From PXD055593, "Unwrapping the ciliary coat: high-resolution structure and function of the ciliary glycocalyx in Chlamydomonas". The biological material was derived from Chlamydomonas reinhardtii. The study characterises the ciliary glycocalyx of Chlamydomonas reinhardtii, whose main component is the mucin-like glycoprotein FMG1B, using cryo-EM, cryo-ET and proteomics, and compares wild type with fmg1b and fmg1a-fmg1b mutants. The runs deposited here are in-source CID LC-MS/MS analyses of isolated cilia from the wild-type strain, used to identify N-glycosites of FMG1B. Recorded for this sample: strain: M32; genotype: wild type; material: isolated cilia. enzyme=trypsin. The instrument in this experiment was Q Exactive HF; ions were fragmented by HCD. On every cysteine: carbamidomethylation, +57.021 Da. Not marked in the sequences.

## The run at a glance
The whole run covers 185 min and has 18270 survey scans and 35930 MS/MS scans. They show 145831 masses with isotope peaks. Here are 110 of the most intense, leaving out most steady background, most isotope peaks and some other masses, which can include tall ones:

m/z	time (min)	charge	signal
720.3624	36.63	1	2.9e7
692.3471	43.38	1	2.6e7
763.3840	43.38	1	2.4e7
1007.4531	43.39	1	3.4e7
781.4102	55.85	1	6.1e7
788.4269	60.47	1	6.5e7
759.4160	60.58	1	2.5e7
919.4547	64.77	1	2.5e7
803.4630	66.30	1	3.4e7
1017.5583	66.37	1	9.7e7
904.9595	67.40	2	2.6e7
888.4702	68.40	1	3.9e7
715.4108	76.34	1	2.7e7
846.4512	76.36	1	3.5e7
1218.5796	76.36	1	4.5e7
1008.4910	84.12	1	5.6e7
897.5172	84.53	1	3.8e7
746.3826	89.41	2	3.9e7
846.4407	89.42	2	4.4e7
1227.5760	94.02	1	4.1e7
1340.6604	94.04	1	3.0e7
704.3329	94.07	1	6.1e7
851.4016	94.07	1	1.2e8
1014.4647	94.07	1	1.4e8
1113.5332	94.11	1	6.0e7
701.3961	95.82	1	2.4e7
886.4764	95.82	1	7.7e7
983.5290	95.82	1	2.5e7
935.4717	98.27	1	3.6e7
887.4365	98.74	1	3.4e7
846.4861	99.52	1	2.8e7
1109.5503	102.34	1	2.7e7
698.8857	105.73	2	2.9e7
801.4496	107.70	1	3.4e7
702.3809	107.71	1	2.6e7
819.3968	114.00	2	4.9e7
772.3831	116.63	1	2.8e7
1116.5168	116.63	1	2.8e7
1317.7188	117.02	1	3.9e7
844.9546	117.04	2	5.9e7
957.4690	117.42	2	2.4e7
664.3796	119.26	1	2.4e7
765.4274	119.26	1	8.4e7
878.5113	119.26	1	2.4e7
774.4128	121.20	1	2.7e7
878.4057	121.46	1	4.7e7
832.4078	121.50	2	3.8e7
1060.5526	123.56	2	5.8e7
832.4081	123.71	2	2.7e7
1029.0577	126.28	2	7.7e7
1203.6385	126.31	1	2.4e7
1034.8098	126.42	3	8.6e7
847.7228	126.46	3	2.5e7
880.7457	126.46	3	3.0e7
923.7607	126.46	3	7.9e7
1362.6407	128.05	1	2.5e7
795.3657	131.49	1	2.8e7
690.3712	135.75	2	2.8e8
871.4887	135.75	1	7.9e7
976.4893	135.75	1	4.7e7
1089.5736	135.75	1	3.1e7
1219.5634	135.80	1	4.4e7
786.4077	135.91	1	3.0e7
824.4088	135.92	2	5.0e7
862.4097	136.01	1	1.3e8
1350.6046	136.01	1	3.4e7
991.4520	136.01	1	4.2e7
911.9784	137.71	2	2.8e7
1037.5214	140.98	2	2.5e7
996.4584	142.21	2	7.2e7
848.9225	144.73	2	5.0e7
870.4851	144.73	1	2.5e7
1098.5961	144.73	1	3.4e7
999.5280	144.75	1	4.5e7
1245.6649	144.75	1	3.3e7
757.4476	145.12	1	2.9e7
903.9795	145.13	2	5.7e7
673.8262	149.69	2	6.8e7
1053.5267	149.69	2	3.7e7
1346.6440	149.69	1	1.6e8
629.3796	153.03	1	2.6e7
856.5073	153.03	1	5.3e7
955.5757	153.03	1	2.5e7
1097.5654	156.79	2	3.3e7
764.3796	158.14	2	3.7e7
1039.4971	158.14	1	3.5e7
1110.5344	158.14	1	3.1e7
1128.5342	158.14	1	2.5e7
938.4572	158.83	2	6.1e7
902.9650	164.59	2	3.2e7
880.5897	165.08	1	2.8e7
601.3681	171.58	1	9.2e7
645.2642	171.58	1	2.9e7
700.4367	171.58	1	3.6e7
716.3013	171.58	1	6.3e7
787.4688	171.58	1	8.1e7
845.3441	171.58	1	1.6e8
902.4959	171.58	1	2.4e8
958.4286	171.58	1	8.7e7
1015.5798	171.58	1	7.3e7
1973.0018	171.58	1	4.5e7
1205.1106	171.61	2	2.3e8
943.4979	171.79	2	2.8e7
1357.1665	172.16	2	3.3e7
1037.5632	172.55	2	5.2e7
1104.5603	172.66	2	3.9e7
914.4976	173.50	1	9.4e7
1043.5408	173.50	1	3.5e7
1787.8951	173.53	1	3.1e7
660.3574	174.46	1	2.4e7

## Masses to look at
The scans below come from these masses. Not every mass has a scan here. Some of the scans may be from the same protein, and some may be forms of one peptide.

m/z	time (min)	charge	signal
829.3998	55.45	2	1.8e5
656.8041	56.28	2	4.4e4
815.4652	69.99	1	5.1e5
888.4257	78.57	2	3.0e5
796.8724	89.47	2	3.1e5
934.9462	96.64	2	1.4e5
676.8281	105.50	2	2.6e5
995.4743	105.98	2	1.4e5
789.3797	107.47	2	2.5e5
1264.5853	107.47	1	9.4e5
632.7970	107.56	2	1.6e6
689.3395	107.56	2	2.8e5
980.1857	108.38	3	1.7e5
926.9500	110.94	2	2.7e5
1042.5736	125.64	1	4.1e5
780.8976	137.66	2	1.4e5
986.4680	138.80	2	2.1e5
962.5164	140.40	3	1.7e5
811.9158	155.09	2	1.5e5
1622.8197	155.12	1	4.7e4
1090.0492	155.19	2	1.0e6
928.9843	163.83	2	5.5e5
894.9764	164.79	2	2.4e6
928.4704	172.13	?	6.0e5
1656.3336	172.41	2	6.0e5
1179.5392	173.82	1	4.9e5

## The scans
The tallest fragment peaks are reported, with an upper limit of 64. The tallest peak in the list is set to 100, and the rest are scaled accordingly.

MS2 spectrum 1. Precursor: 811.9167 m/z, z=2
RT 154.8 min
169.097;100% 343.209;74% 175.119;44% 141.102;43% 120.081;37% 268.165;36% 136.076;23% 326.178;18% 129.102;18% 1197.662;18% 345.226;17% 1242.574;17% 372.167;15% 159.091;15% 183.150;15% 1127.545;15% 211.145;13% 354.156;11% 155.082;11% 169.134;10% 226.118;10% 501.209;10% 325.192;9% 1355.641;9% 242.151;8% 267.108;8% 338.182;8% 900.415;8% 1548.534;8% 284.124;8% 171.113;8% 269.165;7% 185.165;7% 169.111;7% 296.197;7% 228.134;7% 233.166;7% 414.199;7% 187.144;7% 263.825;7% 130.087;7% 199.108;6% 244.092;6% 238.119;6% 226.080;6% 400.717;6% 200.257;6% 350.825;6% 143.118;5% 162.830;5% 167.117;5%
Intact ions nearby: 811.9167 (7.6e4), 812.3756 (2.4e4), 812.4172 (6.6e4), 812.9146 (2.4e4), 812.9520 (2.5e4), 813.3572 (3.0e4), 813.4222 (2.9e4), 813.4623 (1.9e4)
Interpretation: PAVLDGAVEQAGGDPAR, probability 90%
Protein: Uncharacterized protein (CHLRE_01g017650v5, A0A2K3E5X9)
Ions assigned:
- a_2, 141.102
- internal AV-CO, 143.118
- b_2, 169.097
- internal AV, 171.113
- y_1, 175.119
- internal GAV, 228.134
- internal DGA, 244.092
- b_3, 268.165
- internal DPA, 284.124
- y_3, 343.209
- y_9, 900.415
- y_12, 1127.545
- y_13, 1242.574

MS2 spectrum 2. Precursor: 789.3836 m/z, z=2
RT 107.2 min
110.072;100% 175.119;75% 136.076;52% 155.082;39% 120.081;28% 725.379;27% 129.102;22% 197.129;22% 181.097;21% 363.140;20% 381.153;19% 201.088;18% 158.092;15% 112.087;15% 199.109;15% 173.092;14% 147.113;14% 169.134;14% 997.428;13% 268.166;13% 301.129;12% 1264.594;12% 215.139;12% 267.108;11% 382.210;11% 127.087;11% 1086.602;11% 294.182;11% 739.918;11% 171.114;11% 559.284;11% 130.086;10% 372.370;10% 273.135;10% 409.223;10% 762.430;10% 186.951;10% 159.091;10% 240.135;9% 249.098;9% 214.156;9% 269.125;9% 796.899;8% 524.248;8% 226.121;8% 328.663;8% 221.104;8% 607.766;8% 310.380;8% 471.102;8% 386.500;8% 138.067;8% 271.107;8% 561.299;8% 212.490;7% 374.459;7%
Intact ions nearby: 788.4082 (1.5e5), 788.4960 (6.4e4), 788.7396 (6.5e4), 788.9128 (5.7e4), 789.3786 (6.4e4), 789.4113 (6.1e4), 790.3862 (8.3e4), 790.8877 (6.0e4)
Interpretation: EALPGLSAAEDDYAR, probability 70%
Protein: Uncharacterized protein (CHLRE_01g017650v5, A0A2K3E5X9), if the peptide is right
Ions assigned:
- immonium R-NH3, 112.087
- immonium Y, 136.076
- y_1-NH3, 158.092
- a_2, 173.092
- y_1, 175.119
- b_2, 201.088
- internal LPG, 268.166
- y_3, 409.223
- y_4, 524.248
- y_9, 997.428
- y_12, 1264.594

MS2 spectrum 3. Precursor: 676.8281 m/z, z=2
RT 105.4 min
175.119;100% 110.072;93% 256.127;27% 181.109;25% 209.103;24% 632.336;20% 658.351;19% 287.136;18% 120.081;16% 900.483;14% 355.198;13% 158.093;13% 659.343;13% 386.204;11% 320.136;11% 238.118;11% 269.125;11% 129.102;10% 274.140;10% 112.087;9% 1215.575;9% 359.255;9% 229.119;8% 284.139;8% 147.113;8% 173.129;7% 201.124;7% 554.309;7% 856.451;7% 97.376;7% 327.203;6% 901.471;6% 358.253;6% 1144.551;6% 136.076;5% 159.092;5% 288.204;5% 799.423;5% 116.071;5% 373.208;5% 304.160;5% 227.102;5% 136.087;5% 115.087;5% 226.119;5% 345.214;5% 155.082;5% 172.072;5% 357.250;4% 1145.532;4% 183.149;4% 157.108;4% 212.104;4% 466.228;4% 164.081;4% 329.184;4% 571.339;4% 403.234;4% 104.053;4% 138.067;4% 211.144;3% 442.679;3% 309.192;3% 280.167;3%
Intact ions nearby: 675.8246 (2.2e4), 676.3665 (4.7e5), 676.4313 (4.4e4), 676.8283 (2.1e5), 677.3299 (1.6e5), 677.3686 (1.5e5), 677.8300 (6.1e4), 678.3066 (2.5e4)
Interpretation: HAEDTPMPWLR, probability 99%
Protein: Radial spoke protein 17 (RSP17, Q27YT8)
Ions assigned:
- immonium M, 104.053
- immonium H, 110.072
- immonium R-NH3, 112.087
- y_1-H2O, 157.108
- y_1-NH3, 158.093
- immonium W, 159.092
- y_1, 175.119
- a_2, 181.109
- b_2, 209.103
- internal PW, 284.139
- y_2, 288.204
- b_3-H2O, 320.136
- y_4-NH3, 554.309
- y_4, 571.339
- y_6, 799.423
- y_7, 900.483
- y_9, 1144.551
- y_10, 1215.575

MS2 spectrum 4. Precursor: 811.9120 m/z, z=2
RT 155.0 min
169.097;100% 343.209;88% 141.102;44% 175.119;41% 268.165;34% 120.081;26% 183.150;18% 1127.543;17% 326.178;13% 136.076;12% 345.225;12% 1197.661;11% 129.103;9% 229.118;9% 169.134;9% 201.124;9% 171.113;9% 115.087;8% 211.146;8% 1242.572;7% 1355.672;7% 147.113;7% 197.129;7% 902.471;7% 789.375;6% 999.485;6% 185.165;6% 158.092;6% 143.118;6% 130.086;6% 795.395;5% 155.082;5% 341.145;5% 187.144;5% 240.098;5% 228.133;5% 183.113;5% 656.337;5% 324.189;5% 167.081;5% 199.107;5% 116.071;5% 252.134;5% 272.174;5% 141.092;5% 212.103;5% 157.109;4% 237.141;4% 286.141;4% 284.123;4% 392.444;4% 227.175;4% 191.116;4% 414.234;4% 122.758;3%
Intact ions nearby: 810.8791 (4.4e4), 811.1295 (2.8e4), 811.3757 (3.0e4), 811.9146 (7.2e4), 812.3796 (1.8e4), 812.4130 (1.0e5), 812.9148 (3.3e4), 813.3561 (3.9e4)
Same precursor as scan 1 and at about the same time. Recurring here: scan 1's b_2, b_3, y_1, y_3, y_12 and y_13.
Interpretation: PAVLDGAVEQAGGDPAR, probability 85%
Protein: Uncharacterized protein (CHLRE_01g017650v5, A0A2K3E5X9)
Ions assigned:
- a_2, 141.102
- internal AV-CO, 143.118
- y_1-H2O, 157.109
- y_1-NH3, 158.092
- b_2, 169.097
- internal AV, 171.113
- y_1, 175.119
- internal LD-CO, 201.124
- internal GAV, 228.133
- internal LD, 229.118
- b_3, 268.165
- internal DPA, 284.123
- internal LDG, 286.141
- y_3-NH3, 326.178
- internal GDPA, 341.145
- y_3, 343.209
- y_10, 999.485
- y_12, 1127.543
- y_13, 1242.572

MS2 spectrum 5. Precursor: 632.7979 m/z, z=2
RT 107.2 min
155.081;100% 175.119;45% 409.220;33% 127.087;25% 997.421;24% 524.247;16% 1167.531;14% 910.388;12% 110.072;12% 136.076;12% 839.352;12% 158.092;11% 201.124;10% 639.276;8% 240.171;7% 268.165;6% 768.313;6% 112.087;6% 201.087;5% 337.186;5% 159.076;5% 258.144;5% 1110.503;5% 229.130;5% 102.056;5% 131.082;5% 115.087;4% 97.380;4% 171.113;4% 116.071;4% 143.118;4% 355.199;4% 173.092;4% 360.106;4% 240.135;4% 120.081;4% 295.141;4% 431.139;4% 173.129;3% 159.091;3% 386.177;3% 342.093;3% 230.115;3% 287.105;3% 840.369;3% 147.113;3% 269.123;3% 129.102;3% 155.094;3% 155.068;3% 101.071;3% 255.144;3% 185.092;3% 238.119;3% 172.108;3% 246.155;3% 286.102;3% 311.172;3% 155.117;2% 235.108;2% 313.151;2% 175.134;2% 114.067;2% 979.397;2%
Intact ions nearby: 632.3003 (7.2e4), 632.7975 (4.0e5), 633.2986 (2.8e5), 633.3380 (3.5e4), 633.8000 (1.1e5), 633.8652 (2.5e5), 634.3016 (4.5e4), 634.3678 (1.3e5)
Interpretation: PGLSAAEDDYAR, probability 99%
Protein: Uncharacterized protein (CHLRE_01g017650v5, A0A2K3E5X9)
Ions assigned:
- immonium E, 102.056
- immonium R-NH3, 112.087
- a_2, 127.087
- internal SA-CO, 131.082
- immonium Y, 136.076
- internal GL-CO, 143.118
- b_2, 155.081
- y_1-NH3, 158.092
- internal SA, 159.076
- internal GL, 171.113
- internal AE-CO, 173.092
- internal LS-CO, 173.129
- y_1, 175.119
- internal AE, 201.087
- internal LS, 201.124
- y_2-NH3, 229.130
- internal SAA, 230.115
- internal YA, 235.108
- internal GLS-H2O, 240.135
- a_3, 240.171
- y_2, 246.155
- internal GLS, 258.144
- b_3, 268.165
- b_4-H2O, 337.186
- internal EDD-H2O, 342.093
- b_4, 355.199
- internal EDD, 360.106
- y_3, 409.220
- internal AEDD, 431.139
- y_4, 524.247
- y_5, 639.276
- y_6, 768.313
- y_7, 839.352
- y_8, 910.388
- y_9, 997.421
- y_10, 1110.503
- y_11, 1167.531

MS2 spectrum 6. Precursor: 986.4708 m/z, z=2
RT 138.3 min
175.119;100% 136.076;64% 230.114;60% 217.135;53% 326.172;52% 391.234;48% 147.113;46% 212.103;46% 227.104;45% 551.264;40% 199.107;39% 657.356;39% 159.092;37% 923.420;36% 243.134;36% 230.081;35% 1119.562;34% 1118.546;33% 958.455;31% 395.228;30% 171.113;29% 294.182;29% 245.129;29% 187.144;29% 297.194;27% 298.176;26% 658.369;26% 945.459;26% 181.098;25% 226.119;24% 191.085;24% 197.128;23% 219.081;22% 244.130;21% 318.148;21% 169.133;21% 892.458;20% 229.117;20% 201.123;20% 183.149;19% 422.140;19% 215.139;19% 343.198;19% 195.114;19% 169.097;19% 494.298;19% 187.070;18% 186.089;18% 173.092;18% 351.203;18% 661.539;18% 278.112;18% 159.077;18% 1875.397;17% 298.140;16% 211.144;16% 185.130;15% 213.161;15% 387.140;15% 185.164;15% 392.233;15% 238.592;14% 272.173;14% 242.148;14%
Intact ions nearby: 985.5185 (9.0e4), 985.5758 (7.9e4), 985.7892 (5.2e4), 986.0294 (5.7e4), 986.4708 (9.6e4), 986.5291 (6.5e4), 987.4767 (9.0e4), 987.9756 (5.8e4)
Interpretation: AGTLEYM(+15.99)APEVLECPFK picked at isotope +1, probability 99%
Protein: Protein kinase domain-containing protein (CHLRE_17g700133v5, A0A2K3CNV4)
Ions assigned:
- immonium Y, 136.076
- y_1, 147.113
- b_3-H2O, 212.103
- b_3, 230.114
- y_2, 294.182
- internal APE, 298.140
- internal PEV, 326.172
- b_4, 343.198
- y_3, 391.234
- y_4, 551.264
- y_7, 892.458
- y_9, 1118.546

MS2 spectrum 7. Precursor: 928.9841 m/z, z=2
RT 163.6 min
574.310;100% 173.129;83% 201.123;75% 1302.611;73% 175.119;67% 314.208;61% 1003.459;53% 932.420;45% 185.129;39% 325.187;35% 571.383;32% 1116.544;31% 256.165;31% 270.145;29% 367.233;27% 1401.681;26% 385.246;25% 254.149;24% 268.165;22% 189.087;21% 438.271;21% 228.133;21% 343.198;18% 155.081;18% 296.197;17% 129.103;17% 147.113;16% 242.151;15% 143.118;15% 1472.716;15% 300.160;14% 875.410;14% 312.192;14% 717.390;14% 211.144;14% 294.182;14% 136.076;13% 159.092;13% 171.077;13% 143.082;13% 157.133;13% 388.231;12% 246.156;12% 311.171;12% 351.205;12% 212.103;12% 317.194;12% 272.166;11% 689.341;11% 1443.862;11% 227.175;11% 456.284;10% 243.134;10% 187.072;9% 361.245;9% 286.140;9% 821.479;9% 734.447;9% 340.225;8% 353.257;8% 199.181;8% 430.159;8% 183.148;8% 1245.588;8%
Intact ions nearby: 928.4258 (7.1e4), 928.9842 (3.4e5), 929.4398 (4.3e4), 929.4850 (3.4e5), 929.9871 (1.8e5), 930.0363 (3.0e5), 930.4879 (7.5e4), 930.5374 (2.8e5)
Interpretation: SILAAVGEIAGGEDWAAAR, probability 99%
Protein: Radial spoke protein 17 (RSP17, Q27YT8)
Ions assigned:
- internal AA, 143.082
- internal LA-CO, 157.133
- immonium W, 159.092
- a_2, 173.129
- y_1, 175.119
- internal LA, 185.129
- internal GE, 187.072
- internal IL-CO, 199.181
- b_2, 201.123
- internal IL, 227.175
- internal AVG, 228.133
- internal AAV, 242.151
- internal EI, 243.134
- y_2, 246.156
- internal LAA, 256.165
- internal VGE, 286.140
- b_3-H2O, 296.197
- b_3, 314.208
- y_3, 317.194
- b_4-H2O, 367.233
- b_4, 385.246
- y_4, 388.231
- b_5-H2O, 438.271
- b_5, 456.284
- y_5, 574.310
- y_6, 689.341
- y_8, 875.410
- y_9, 932.420
- y_10, 1003.459
- y_11, 1116.544
- y_12, 1245.588
- y_13, 1302.611
- y_14, 1401.681
- y_15, 1472.716

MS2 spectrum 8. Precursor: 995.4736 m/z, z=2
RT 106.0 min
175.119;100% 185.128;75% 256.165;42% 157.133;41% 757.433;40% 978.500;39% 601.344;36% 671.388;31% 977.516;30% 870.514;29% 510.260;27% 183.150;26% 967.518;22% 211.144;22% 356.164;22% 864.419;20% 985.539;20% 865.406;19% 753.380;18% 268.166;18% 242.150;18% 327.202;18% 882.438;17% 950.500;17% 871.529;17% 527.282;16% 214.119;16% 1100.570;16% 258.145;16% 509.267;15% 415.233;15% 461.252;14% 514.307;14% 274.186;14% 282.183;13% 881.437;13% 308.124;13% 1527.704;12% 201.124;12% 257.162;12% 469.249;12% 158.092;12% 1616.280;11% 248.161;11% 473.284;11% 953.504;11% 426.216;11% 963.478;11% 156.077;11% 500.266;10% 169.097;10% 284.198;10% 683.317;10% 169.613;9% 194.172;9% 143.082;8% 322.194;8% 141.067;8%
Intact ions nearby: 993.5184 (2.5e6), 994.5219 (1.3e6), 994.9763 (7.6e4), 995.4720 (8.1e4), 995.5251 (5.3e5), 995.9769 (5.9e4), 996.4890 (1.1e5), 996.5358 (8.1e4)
Interpretation: AIAAAGGM(+15.99)DDDDLGVGALANR picked at isotope +1, probability 99%
Protein: Protein kinase domain-containing protein (CHLRE_17g700133v5, A0A2K3CNV4)
Ions assigned:
- a_2, 157.133
- y_1-NH3, 158.092
- y_1, 175.119
- b_2, 185.128
- internal AAA, 214.119
- internal GAL, 242.150
- b_3, 256.165
- b_4, 327.202
- y_4, 473.284
- y_6, 601.344
- y_8, 757.433
- y_9, 870.514
- y_10, 985.539
- y_11, 1100.570
- y_16-CH4SO, 1527.704

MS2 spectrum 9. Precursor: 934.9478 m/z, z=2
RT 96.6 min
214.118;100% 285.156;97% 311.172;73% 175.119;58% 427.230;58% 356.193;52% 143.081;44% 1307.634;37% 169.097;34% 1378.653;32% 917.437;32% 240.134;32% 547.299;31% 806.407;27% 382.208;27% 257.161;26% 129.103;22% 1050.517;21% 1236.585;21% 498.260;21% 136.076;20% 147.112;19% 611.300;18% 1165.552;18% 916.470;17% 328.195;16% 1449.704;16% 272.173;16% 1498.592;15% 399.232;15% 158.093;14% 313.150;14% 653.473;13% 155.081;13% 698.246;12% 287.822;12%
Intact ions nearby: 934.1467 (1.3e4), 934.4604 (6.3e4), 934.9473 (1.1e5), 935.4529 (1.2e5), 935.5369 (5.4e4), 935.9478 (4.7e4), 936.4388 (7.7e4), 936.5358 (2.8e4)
Interpretation: AAAAAAAAADTSVTDAAFM(+15.99)R, probability 90%
Protein: Radial spoke protein 17 (RSP17, Q27YT8)
Ions assigned:
- b_2, 143.081
- y_1-NH3, 158.093
- y_1, 175.119
- b_3, 214.118
- a_4, 257.161
- b_4, 285.156
- a_5, 328.195
- b_5, 356.193
- a_6, 399.232
- b_6, 427.230
- y_5-CH4SO, 547.299
- y_5, 611.300
- y_10-CH4SO, 1050.517
- y_11-CH4SO, 1165.552
- y_12-CH4SO, 1236.585
- y_14-CH4SO, 1378.653
- y_15-CH4SO, 1449.704

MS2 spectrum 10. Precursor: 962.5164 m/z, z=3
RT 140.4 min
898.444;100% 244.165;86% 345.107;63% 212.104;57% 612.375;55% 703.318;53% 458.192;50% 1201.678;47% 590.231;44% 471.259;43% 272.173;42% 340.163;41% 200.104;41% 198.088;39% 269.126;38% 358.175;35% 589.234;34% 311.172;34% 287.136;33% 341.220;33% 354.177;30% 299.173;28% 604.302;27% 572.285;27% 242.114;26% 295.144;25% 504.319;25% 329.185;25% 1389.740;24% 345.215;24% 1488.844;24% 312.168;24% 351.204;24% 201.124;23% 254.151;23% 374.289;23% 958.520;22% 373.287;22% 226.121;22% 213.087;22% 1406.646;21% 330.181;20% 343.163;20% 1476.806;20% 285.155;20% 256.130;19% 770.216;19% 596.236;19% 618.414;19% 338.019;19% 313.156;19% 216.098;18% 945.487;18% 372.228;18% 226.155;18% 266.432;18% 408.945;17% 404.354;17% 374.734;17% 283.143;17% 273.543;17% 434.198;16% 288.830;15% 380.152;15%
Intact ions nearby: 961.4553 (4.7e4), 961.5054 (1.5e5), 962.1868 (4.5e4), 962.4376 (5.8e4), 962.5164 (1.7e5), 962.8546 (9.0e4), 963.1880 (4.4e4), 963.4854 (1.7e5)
Interpretation: AAGSAINAAAAASAVAQVTSPGGGHALPAVTPK picked at isotope +1, probability 55%; else AAGSAIN(+0.98)AAAAASAVAQVTSPGGGHALPAVTPK, probability 25%; else AAGSAINAAAAASAVAQ(+0.98)VTSPGGGHALPAVTPK, probability 5%
Protein: Protein kinase domain-containing protein (CHLRE_17g700133v5, A0A2K3CNV4)
Ions assigned, taking the likeliest candidate:
- internal AGS-H2O, 198.088
- b_3, 200.104
- internal PGG, 212.104
- internal AGS, 216.098
- y_2-H2O, 226.155
- internal SPG, 242.114
- y_2, 244.165
- b_4-H2O, 269.126
- internal AAAA, 285.155
- b_4, 287.136
- internal AIN, 299.173
- internal QVT-H2O, 311.172
- internal QVT, 329.185
- a_5, 330.181
- b_5-H2O, 340.163
- internal TSPG, 343.163
- y_3, 345.215
- b_5, 358.175
- b_6, 471.259
- y_6, 612.375
- y_13, 1201.678
- y_15, 1389.740
- y_16, 1488.844

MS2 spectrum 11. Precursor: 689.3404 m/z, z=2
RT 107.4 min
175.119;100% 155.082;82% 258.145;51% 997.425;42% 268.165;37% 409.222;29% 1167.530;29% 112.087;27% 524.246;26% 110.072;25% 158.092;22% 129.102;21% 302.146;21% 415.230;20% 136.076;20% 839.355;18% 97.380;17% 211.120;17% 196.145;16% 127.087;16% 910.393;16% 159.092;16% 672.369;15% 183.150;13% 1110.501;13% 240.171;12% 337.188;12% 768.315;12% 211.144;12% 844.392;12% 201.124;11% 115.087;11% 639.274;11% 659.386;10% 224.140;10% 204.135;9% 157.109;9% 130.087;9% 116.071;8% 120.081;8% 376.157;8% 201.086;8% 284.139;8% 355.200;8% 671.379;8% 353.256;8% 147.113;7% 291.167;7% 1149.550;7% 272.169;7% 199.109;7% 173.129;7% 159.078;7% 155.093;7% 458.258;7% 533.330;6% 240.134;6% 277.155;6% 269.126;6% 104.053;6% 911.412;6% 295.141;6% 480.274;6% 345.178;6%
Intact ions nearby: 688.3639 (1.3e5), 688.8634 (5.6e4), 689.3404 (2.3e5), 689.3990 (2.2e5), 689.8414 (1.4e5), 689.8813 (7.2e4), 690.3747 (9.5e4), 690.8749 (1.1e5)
Against scan 5, this peptide measures about 113.09 Da heavier. The two peak together, so the shorter may have broken off the longer in the ion source. The peaks in common include that scan's y_4, y_5, y_6, y_7, y_8, y_9, y_10 and y_11. Moved by the same mass: scan 5's b_2 to 268.165 (b_3 here).
Interpretation: LPGLSAAEDDYAR, probability 99%
Protein: Uncharacterized protein (CHLRE_01g017650v5, A0A2K3E5X9)
Ions assigned:
- immonium R-NH3, 112.087
- immonium Y, 136.076
- y_1-H2O, 157.109
- y_1-NH3, 158.092
- y_1, 175.119
- a_2, 183.150
- b_2, 211.144
- internal GLS-H2O, 240.134
- a_3, 240.171
- internal GLS, 258.145
- b_3, 268.165
- internal PGLS, 355.200
- y_3, 409.222
- y_4, 524.246
- y_5, 639.274
- y_6, 768.315
- y_7, 839.355
- y_8, 910.393
- y_9, 997.425
- y_10, 1110.501
- y_11, 1167.530

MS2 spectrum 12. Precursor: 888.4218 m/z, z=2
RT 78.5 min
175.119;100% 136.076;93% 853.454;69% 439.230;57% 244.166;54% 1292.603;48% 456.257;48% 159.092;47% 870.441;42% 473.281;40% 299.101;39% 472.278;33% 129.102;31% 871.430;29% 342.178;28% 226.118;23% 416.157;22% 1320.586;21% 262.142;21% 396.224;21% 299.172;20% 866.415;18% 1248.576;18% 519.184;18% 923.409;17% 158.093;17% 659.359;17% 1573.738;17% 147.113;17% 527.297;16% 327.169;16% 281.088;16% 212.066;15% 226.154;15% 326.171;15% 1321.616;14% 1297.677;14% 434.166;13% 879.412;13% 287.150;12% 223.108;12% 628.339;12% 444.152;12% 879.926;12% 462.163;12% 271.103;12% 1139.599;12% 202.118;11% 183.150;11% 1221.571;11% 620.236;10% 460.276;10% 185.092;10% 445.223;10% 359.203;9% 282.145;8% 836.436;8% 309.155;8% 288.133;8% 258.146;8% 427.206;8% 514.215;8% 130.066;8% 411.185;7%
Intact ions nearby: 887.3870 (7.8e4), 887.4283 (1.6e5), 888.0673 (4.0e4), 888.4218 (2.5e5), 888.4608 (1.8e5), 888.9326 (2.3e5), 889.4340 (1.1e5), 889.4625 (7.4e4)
Interpretation: GN(-17.03)GSYGTFRPQTAPPSR, probability 40%
Protein: Radial spoke protein 17 (RSP17, Q27YT8), if the peptide is right
Ions assigned:
- immonium Y, 136.076
- y_1-NH3, 158.093
- y_1, 175.119
- internal PS, 185.092
- b_3, 212.066
- internal PQ, 226.118
- a_4, 271.103
- b_4-H2O, 281.088
- internal PPS, 282.145
- b_4, 299.101
- internal PQT-H2O, 309.155
- internal PQT, 327.169
- y_3-NH3, 342.178
- y_3, 359.203
- a_5, 434.166
- y_4-NH3, 439.230
- b_5-H2O, 444.152
- y_4, 456.257
- b_5, 462.163
- b_6, 519.184
- y_5, 527.297
- b_7, 620.236
- y_6, 628.339
- y_8-NH3, 836.436
- y_8, 853.454
- precursor-H2O^2, 879.412
- precursor-NH3^2, 879.926
- b_9, 923.409
- y_10-NH3, 1139.599
- a_13, 1292.603
- y_12-NH3, 1297.677
- b_13, 1320.586

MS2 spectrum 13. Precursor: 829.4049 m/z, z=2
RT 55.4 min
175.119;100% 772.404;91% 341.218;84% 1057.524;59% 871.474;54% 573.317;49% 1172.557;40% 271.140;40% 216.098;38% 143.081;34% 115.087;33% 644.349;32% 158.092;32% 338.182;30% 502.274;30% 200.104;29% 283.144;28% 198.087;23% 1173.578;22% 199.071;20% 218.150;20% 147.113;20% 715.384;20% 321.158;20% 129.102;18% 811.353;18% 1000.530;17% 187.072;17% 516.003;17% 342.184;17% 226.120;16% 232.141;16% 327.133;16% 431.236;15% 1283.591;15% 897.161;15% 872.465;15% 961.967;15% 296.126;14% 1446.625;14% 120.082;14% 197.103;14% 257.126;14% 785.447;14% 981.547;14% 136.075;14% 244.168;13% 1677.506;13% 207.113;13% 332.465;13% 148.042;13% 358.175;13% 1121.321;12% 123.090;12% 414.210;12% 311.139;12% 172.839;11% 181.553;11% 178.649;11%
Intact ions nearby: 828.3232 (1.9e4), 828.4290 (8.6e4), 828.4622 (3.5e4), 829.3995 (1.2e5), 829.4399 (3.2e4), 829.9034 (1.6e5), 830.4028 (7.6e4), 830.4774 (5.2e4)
Interpretation: AAQSQDGEVGAAAAGAAGR, probability 99%
Protein: Radial spoke protein 17 (RSP17, Q27YT8)
Ions assigned:
- a_2, 115.087
- b_2, 143.081
- y_1-NH3, 158.092
- y_1, 175.119
- internal GE, 187.072
- internal QS-H2O, 198.087
- internal AQ, 200.104
- internal QS, 216.098
- y_2, 232.141
- internal GAAG, 257.126
- b_3, 271.140
- b_4, 358.175
- y_5-NH3, 414.210
- y_5, 431.236
- y_6, 502.274
- y_7, 573.317
- y_8, 644.349
- y_9, 715.384
- y_10, 772.404
- y_11, 871.474
- y_12, 1000.530
- y_13, 1057.524
- y_14, 1172.557
- y_15-NH3, 1283.591

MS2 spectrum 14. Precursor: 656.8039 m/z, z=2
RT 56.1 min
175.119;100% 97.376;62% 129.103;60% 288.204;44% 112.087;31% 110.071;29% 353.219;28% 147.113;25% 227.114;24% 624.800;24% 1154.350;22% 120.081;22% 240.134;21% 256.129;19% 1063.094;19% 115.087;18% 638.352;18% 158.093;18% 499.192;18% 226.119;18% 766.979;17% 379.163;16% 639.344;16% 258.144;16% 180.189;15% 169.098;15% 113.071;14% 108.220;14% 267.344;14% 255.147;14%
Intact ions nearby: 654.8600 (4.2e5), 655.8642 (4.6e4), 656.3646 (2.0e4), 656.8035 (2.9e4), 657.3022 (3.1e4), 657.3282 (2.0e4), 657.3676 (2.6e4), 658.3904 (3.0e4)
Interpretation: not identified

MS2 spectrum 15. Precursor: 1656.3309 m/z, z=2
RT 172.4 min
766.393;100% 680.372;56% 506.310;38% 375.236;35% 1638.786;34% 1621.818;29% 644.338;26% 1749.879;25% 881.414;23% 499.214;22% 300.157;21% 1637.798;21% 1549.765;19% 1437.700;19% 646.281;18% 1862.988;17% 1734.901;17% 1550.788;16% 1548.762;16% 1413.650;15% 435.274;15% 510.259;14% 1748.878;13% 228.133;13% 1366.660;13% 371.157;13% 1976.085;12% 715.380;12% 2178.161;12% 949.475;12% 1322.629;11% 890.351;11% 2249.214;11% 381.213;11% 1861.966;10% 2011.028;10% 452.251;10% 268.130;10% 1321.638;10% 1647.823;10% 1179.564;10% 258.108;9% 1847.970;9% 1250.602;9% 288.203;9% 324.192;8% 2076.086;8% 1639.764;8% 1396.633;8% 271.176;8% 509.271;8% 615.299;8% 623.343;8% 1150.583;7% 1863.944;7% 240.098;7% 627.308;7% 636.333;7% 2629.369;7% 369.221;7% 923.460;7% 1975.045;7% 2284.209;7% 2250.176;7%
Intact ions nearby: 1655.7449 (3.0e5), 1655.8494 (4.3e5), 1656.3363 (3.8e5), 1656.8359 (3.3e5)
Interpretation: QVLGEISADEEEYLIALASEQVQDGTAYIR picked at isotope +1, probability 90%
Protein: Uncharacterized protein (CHLRE_01g017650v5, A0A2K3E5X9)
Ions assigned:
- b_2, 228.133
- y_2-NH3, 271.176
- y_2, 288.203
- internal LGE, 300.157
- b_3-NH3, 324.192
- b_4-NH3, 381.213
- b_5-H2O, 509.271
- b_5-NH3, 510.259
- y_5, 623.343
- y_6, 680.372
- y_8, 923.460
- y_10, 1150.583
- y_12, 1366.660
- y_13, 1437.700
- y_14, 1550.788
- y_15, 1621.818
- y_16, 1734.901
- y_17, 1847.970
- y_18, 2011.028

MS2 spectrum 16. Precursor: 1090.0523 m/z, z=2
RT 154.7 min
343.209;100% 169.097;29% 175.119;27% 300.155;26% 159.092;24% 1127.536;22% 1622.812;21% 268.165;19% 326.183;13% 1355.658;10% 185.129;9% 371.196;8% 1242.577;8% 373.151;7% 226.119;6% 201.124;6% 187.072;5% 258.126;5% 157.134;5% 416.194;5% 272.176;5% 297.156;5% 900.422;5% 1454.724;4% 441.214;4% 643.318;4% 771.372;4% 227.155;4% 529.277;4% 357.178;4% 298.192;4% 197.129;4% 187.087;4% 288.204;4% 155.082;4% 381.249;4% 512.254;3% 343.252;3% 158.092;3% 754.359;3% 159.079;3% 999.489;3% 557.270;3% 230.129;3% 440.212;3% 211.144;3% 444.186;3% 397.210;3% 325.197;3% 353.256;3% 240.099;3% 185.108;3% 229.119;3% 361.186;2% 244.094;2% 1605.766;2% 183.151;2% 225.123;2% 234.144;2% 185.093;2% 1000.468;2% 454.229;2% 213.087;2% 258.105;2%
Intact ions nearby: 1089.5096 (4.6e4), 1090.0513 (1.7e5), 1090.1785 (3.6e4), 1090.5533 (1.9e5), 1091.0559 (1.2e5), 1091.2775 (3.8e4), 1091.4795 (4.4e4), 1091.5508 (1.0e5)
Against scan 1, the neutral mass is about 556.27 Da heavier. Recurring here: that scan's y_1, y_3, y_9, y_12 and y_13.
Interpretation: LADAWPAVLDGAVEQAGGDPAR, probability 99%
Protein: Uncharacterized protein (CHLRE_01g017650v5, A0A2K3E5X9)
Ions assigned:
- a_2, 157.134
- y_1-NH3, 158.092
- immonium W, 159.092
- internal PA, 169.097
- y_1, 175.119
- internal DP-CO, 185.093
- b_2, 185.129
- internal AD, 187.072
- internal LD-CO, 201.124
- internal DP, 213.087
- internal LD, 229.119
- internal AW-CO, 230.129
- internal DGA, 244.094
- internal AW, 258.126
- internal PAV, 268.165
- b_3, 300.155
- y_3-H2O, 325.197
- y_3-NH3, 326.183
- y_3, 343.209
- internal VEQ, 357.178
- b_4, 371.196
- internal DAW, 373.151
- internal PAVL, 381.249
- y_4-NH3, 441.214
- internal ADAW, 444.186
- a_5, 529.277
- b_5, 557.270
- y_7, 643.318
- y_8-NH3, 754.359
- y_8, 771.372
- y_9, 900.422
- y_10, 999.489
- y_12, 1127.536
- y_13, 1242.577
- y_14, 1355.658
- y_15, 1454.724
- y_17-NH3, 1605.766
- y_17, 1622.812

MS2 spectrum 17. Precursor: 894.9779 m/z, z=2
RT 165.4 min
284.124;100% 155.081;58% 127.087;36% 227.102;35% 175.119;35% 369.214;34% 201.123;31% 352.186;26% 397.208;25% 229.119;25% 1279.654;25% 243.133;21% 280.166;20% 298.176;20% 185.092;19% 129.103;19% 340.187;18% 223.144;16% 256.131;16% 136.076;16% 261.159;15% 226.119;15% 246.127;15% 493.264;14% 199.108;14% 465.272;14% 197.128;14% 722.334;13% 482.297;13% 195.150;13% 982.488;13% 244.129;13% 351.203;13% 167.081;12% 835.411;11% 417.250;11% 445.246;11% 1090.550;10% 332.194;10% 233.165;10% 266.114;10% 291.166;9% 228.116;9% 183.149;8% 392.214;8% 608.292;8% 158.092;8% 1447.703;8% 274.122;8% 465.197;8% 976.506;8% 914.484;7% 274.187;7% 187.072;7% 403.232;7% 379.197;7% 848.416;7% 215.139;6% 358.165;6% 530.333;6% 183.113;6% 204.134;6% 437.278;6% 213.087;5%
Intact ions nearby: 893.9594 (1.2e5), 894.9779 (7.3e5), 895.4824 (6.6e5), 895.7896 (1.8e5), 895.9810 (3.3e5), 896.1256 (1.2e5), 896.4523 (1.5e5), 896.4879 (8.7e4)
Interpretation: GPELLPSIFLNDTTSGK, probability 99%
Protein: Uncharacterized protein (CHLRE_01g017650v5, A0A2K3E5X9)
Ions assigned:
- a_2, 127.087
- y_1-H2O, 129.103
- b_2, 155.081
- y_2, 204.134
- a_3, 256.131
- b_3-H2O, 266.114
- internal LPS-H2O, 280.166
- b_3, 284.124
- y_3, 291.166
- internal LPS, 298.176
- internal PEL, 340.187
- a_4, 369.214
- b_4-H2O, 379.197
- y_4, 392.214
- b_4, 397.208
- internal PSIF, 445.246
- y_5, 493.264
- y_6, 608.292
- y_7, 722.334
- y_8, 835.411
- y_9, 982.488
- y_12, 1279.654

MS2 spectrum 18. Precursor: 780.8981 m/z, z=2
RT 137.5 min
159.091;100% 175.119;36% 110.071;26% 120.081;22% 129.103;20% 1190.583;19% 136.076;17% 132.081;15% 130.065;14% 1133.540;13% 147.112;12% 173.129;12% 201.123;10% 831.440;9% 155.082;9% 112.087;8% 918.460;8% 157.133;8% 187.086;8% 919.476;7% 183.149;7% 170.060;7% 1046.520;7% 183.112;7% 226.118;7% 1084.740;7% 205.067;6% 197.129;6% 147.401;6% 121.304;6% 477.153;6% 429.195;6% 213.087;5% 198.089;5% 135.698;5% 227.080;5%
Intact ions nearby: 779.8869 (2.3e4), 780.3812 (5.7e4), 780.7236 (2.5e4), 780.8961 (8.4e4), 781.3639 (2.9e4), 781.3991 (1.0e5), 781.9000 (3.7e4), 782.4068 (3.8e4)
Interpretation: LAWGSGASWEIVER, probability 90%
Protein: Radial spoke protein 17 (RSP17, Q27YT8)
Ions assigned:
- immonium R-NH3, 112.087
- a_2, 157.133
- immonium W, 159.091
- y_1, 175.119
- y_6, 831.440
- y_7, 918.460
- y_9, 1046.520
- y_10, 1133.540
- y_11, 1190.583

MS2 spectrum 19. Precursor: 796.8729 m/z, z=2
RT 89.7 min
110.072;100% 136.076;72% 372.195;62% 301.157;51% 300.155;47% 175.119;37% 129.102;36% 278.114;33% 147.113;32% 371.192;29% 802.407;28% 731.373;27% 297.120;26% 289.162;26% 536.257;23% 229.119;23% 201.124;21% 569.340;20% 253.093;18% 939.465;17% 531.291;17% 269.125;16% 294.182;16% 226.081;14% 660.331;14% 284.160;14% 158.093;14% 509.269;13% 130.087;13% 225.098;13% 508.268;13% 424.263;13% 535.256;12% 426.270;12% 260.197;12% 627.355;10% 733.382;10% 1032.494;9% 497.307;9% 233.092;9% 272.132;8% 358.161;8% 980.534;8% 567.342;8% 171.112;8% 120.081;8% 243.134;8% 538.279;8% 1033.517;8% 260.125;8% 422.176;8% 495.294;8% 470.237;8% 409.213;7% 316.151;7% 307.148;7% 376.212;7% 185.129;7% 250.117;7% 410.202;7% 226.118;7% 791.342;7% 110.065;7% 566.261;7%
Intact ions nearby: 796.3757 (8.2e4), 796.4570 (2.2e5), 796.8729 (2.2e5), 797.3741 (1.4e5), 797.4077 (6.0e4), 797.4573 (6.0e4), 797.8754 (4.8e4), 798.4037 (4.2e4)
Interpretation: (-17.03)-QNALEDHAAELENR, probability 99%
Protein: Uncharacterized protein (CHLRE_06g272350v5, A0A2K3DNE6)
Ions assigned:
- immonium H, 110.072
- y_1-NH3, 158.093
- y_1, 175.119
- b_2, 226.081
- a_3, 269.125
- y_2-NH3, 272.132
- y_2, 289.162
- b_3, 297.120
- internal LED, 358.161
- b_4, 410.202
- y_8^2, 470.237
- y_4, 531.291
- y_5, 660.331
- y_6, 731.373
- b_7, 791.342
- y_7, 802.407
- y_8, 939.465

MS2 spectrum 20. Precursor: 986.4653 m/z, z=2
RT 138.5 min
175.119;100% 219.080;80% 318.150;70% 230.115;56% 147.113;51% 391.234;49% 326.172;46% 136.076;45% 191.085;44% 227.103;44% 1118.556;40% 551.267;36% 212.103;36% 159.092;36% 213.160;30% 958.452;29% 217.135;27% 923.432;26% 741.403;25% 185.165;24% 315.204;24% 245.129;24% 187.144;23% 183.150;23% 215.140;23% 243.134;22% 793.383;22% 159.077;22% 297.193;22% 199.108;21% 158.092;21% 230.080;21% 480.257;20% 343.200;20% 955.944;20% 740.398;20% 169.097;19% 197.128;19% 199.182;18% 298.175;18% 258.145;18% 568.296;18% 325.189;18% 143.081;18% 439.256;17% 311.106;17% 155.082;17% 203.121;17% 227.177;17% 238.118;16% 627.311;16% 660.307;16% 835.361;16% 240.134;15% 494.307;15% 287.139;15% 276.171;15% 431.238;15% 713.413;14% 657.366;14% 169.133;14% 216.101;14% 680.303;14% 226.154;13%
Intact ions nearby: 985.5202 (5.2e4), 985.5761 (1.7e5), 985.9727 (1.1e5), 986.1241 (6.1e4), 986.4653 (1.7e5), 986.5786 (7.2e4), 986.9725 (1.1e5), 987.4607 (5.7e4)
Interpretation: AGTLEYM(+15.99)APEVLECPFK picked at isotope +1, probability 99%
Protein: Protein kinase domain-containing protein (CHLRE_17g700133v5, A0A2K3CNV4)
Ions assigned:
- immonium Y, 136.076
- y_1, 147.113
- b_3-H2O, 212.103
- b_3, 230.115
- y_2-H2O, 276.171
- a_4, 315.204
- b_4-H2O, 325.189
- internal PEV, 326.172
- b_4, 343.200
- y_3, 391.234
- internal PEVL, 439.256
- y_4, 551.267
- internal PEVLE, 568.296
- y_11-NH3^2, 660.307
- y_5, 680.303
- y_6, 793.383
- b_8-H2O, 835.361
- y_9, 1118.556

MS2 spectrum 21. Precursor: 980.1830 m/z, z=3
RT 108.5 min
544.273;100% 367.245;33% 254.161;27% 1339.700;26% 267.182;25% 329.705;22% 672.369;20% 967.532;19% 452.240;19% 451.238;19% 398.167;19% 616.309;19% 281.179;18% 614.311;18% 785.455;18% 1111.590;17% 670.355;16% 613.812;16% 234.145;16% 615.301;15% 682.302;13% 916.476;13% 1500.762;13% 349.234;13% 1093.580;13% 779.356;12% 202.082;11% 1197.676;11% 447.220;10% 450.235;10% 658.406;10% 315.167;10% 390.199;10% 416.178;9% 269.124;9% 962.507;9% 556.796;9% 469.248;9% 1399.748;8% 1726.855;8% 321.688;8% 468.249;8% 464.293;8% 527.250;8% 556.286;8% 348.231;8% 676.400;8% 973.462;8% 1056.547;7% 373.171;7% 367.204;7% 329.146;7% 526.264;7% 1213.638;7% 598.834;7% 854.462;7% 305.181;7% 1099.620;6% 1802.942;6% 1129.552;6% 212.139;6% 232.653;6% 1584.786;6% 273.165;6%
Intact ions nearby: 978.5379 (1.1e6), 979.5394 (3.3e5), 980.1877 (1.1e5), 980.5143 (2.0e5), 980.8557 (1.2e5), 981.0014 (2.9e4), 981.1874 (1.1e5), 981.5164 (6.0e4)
Interpretation: IPRPPPPPDGSIDVTADNSNILKPGNEK, probability 99%
Protein: Radial spoke protein 17 (RSP17, Q27YT8)
Ions assigned:
- internal NS, 202.082
- b_4^2, 232.653
- internal PR, 254.161
- internal PGN, 269.124
- b_5^2, 281.179
- internal SNI, 315.167
- b_6^2, 329.705
- b_3-H2O, 349.234
- b_3, 367.245
- y_3-NH3, 373.171
- y_3, 390.199
- internal PGNE, 398.167
- y_4, 447.220
- b_4, 464.293
- y_5-H2O, 526.264
- y_5-NH3, 527.250
- y_5, 544.273
- b_6, 658.406
- b_13^2, 670.355
- y_6, 672.369
- y_7, 785.455
- b_9, 967.532
- b_11-H2O, 1093.580
- y_10, 1099.620
- b_11, 1111.590
- b_13, 1339.700
- y_14, 1500.762

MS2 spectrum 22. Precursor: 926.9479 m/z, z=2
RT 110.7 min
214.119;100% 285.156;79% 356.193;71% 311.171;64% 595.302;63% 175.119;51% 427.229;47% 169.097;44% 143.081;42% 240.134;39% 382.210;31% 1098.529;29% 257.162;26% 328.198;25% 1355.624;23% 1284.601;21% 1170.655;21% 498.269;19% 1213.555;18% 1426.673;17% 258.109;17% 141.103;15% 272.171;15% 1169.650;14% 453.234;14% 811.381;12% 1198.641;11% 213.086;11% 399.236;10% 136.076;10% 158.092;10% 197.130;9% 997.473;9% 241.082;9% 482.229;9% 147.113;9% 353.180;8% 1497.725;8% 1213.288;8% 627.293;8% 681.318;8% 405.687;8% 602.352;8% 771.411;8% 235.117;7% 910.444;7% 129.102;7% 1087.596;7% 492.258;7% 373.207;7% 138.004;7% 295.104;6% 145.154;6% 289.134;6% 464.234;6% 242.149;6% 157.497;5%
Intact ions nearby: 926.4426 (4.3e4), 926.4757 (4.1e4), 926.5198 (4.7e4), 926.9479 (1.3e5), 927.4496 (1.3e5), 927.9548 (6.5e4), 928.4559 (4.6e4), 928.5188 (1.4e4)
Relative to scan 9, this peptide measures about 16.00 Da lighter. The peaks in common include that scan's b_2, b_3, b_4, b_5, b_6 and y_1. Shifted by that mass: scan 9's y_5 to 595.302.
Interpretation: AAAAAAAAADTSVTDAAFMR, probability 99%
Protein: Radial spoke protein 17 (RSP17, Q27YT8)
Ions assigned:
- b_2, 143.081
- y_1-NH3, 158.092
- y_1, 175.119
- b_3, 214.119
- a_4, 257.162
- internal AAD, 258.109
- b_4, 285.156
- y_2-NH3, 289.134
- a_5, 328.198
- b_5, 356.193
- a_6, 399.236
- b_6, 427.229
- y_3, 453.234
- b_7, 498.269
- y_5, 595.302
- y_7, 811.381
- y_8, 910.444
- y_9, 997.473
- y_10, 1098.529
- y_11, 1213.555
- y_12, 1284.601
- y_13, 1355.624
- y_14, 1426.673
- y_15, 1497.725

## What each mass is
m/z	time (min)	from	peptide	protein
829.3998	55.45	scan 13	AAQSQDGEVGAAAAGAAGR	RSP17
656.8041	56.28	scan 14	no label	-
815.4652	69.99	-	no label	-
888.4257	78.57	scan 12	GN(-17.03)GSYGTFRPQTAPPSR (only a guess)	RSP17, if the peptide is right
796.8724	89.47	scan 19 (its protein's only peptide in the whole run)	(-17.03)-QNALEDHAAELENR	Uncharacterized protein (A0A2K3DNE6) (rests on one peptide)
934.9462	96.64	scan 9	AAAAAAAAADTSVTDAAFM(+15.99)R	RSP17
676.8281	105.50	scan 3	HAEDTPMPWLR	RSP17
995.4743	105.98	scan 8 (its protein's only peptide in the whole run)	AIAAAGGM(+15.99)DDDDLGVGALANR picked at isotope +1	Protein kinase domain-containing protein (A0A2K3CNV4) (rests on one peptide)
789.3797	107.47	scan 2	EALPGLSAAEDDYAR (uncertain)	Uncharacterized protein (A0A2K3E5X9), if the peptide is right
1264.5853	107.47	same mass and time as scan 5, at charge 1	PGLSAAEDDYAR	Uncharacterized protein (A0A2K3E5X9)
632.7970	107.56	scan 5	PGLSAAEDDYAR	Uncharacterized protein (A0A2K3E5X9)
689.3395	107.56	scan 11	LPGLSAAEDDYAR	Uncharacterized protein (A0A2K3E5X9)
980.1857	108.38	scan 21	IPRPPPPPDGSIDVTADNSNILKPGNEK	RSP17
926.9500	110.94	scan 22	AAAAAAAAADTSVTDAAFMR	RSP17
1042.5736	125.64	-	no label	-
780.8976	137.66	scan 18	LAWGSGASWEIVER	RSP17
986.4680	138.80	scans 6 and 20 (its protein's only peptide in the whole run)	AGTLEYM(+15.99)APEVLECPFK picked at isotope +1	Protein kinase domain-containing protein (A0A2K3CNV4) (rests on one peptide)
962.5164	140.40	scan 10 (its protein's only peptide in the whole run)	AAGSAINAAAAASAVAQVTSPGGGHALPAVTPK picked at isotope +1 (uncertain)	Protein kinase domain-containing protein (A0A2K3CNV4) (rests on one peptide)
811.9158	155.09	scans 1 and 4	PAVLDGAVEQAGGDPAR	Uncharacterized protein (A0A2K3E5X9)
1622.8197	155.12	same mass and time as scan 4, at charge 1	PAVLDGAVEQAGGDPAR	Uncharacterized protein (A0A2K3E5X9)
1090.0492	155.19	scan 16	LADAWPAVLDGAVEQAGGDPAR	Uncharacterized protein (A0A2K3E5X9)
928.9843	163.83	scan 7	SILAAVGEIAGGEDWAAAR	RSP17
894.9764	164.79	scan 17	GPELLPSIFLNDTTSGK	Uncharacterized protein (A0A2K3E5X9)
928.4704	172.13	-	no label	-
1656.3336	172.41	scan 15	QVLGEISADEEEYLIALASEQVQDGTAYIR picked at isotope +1	Uncharacterized protein (A0A2K3E5X9)
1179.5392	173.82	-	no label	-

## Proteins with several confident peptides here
- Scans 1, 4, 5, 11, 15, 16 and 17: 6 peptides of Uncharacterized protein (CHLRE_01g017650v5, A0A2K3E5X9). These scans cover residues 24-45, 59-71, 195-224 and 244-260 of its 274 residues. Scan 2 may belong here too.
- Scans 3, 7, 9, 13, 18, 21 and 22: 6 peptides of Radial spoke protein 17 (RSP17, Q27YT8). These scans cover residues 39-49, 114-141, 425-443, 490-503, 581-600 and 699-717 of its 926 residues. Scan 12 may belong here too.
- Scans 6, 8, 10 and 20: 3 peptides of Protein kinase domain-containing protein (CHLRE_17g700133v5, A0A2K3CNV4). These scans cover residues 405-421, 549-581 and 591-611 of its 733 residues.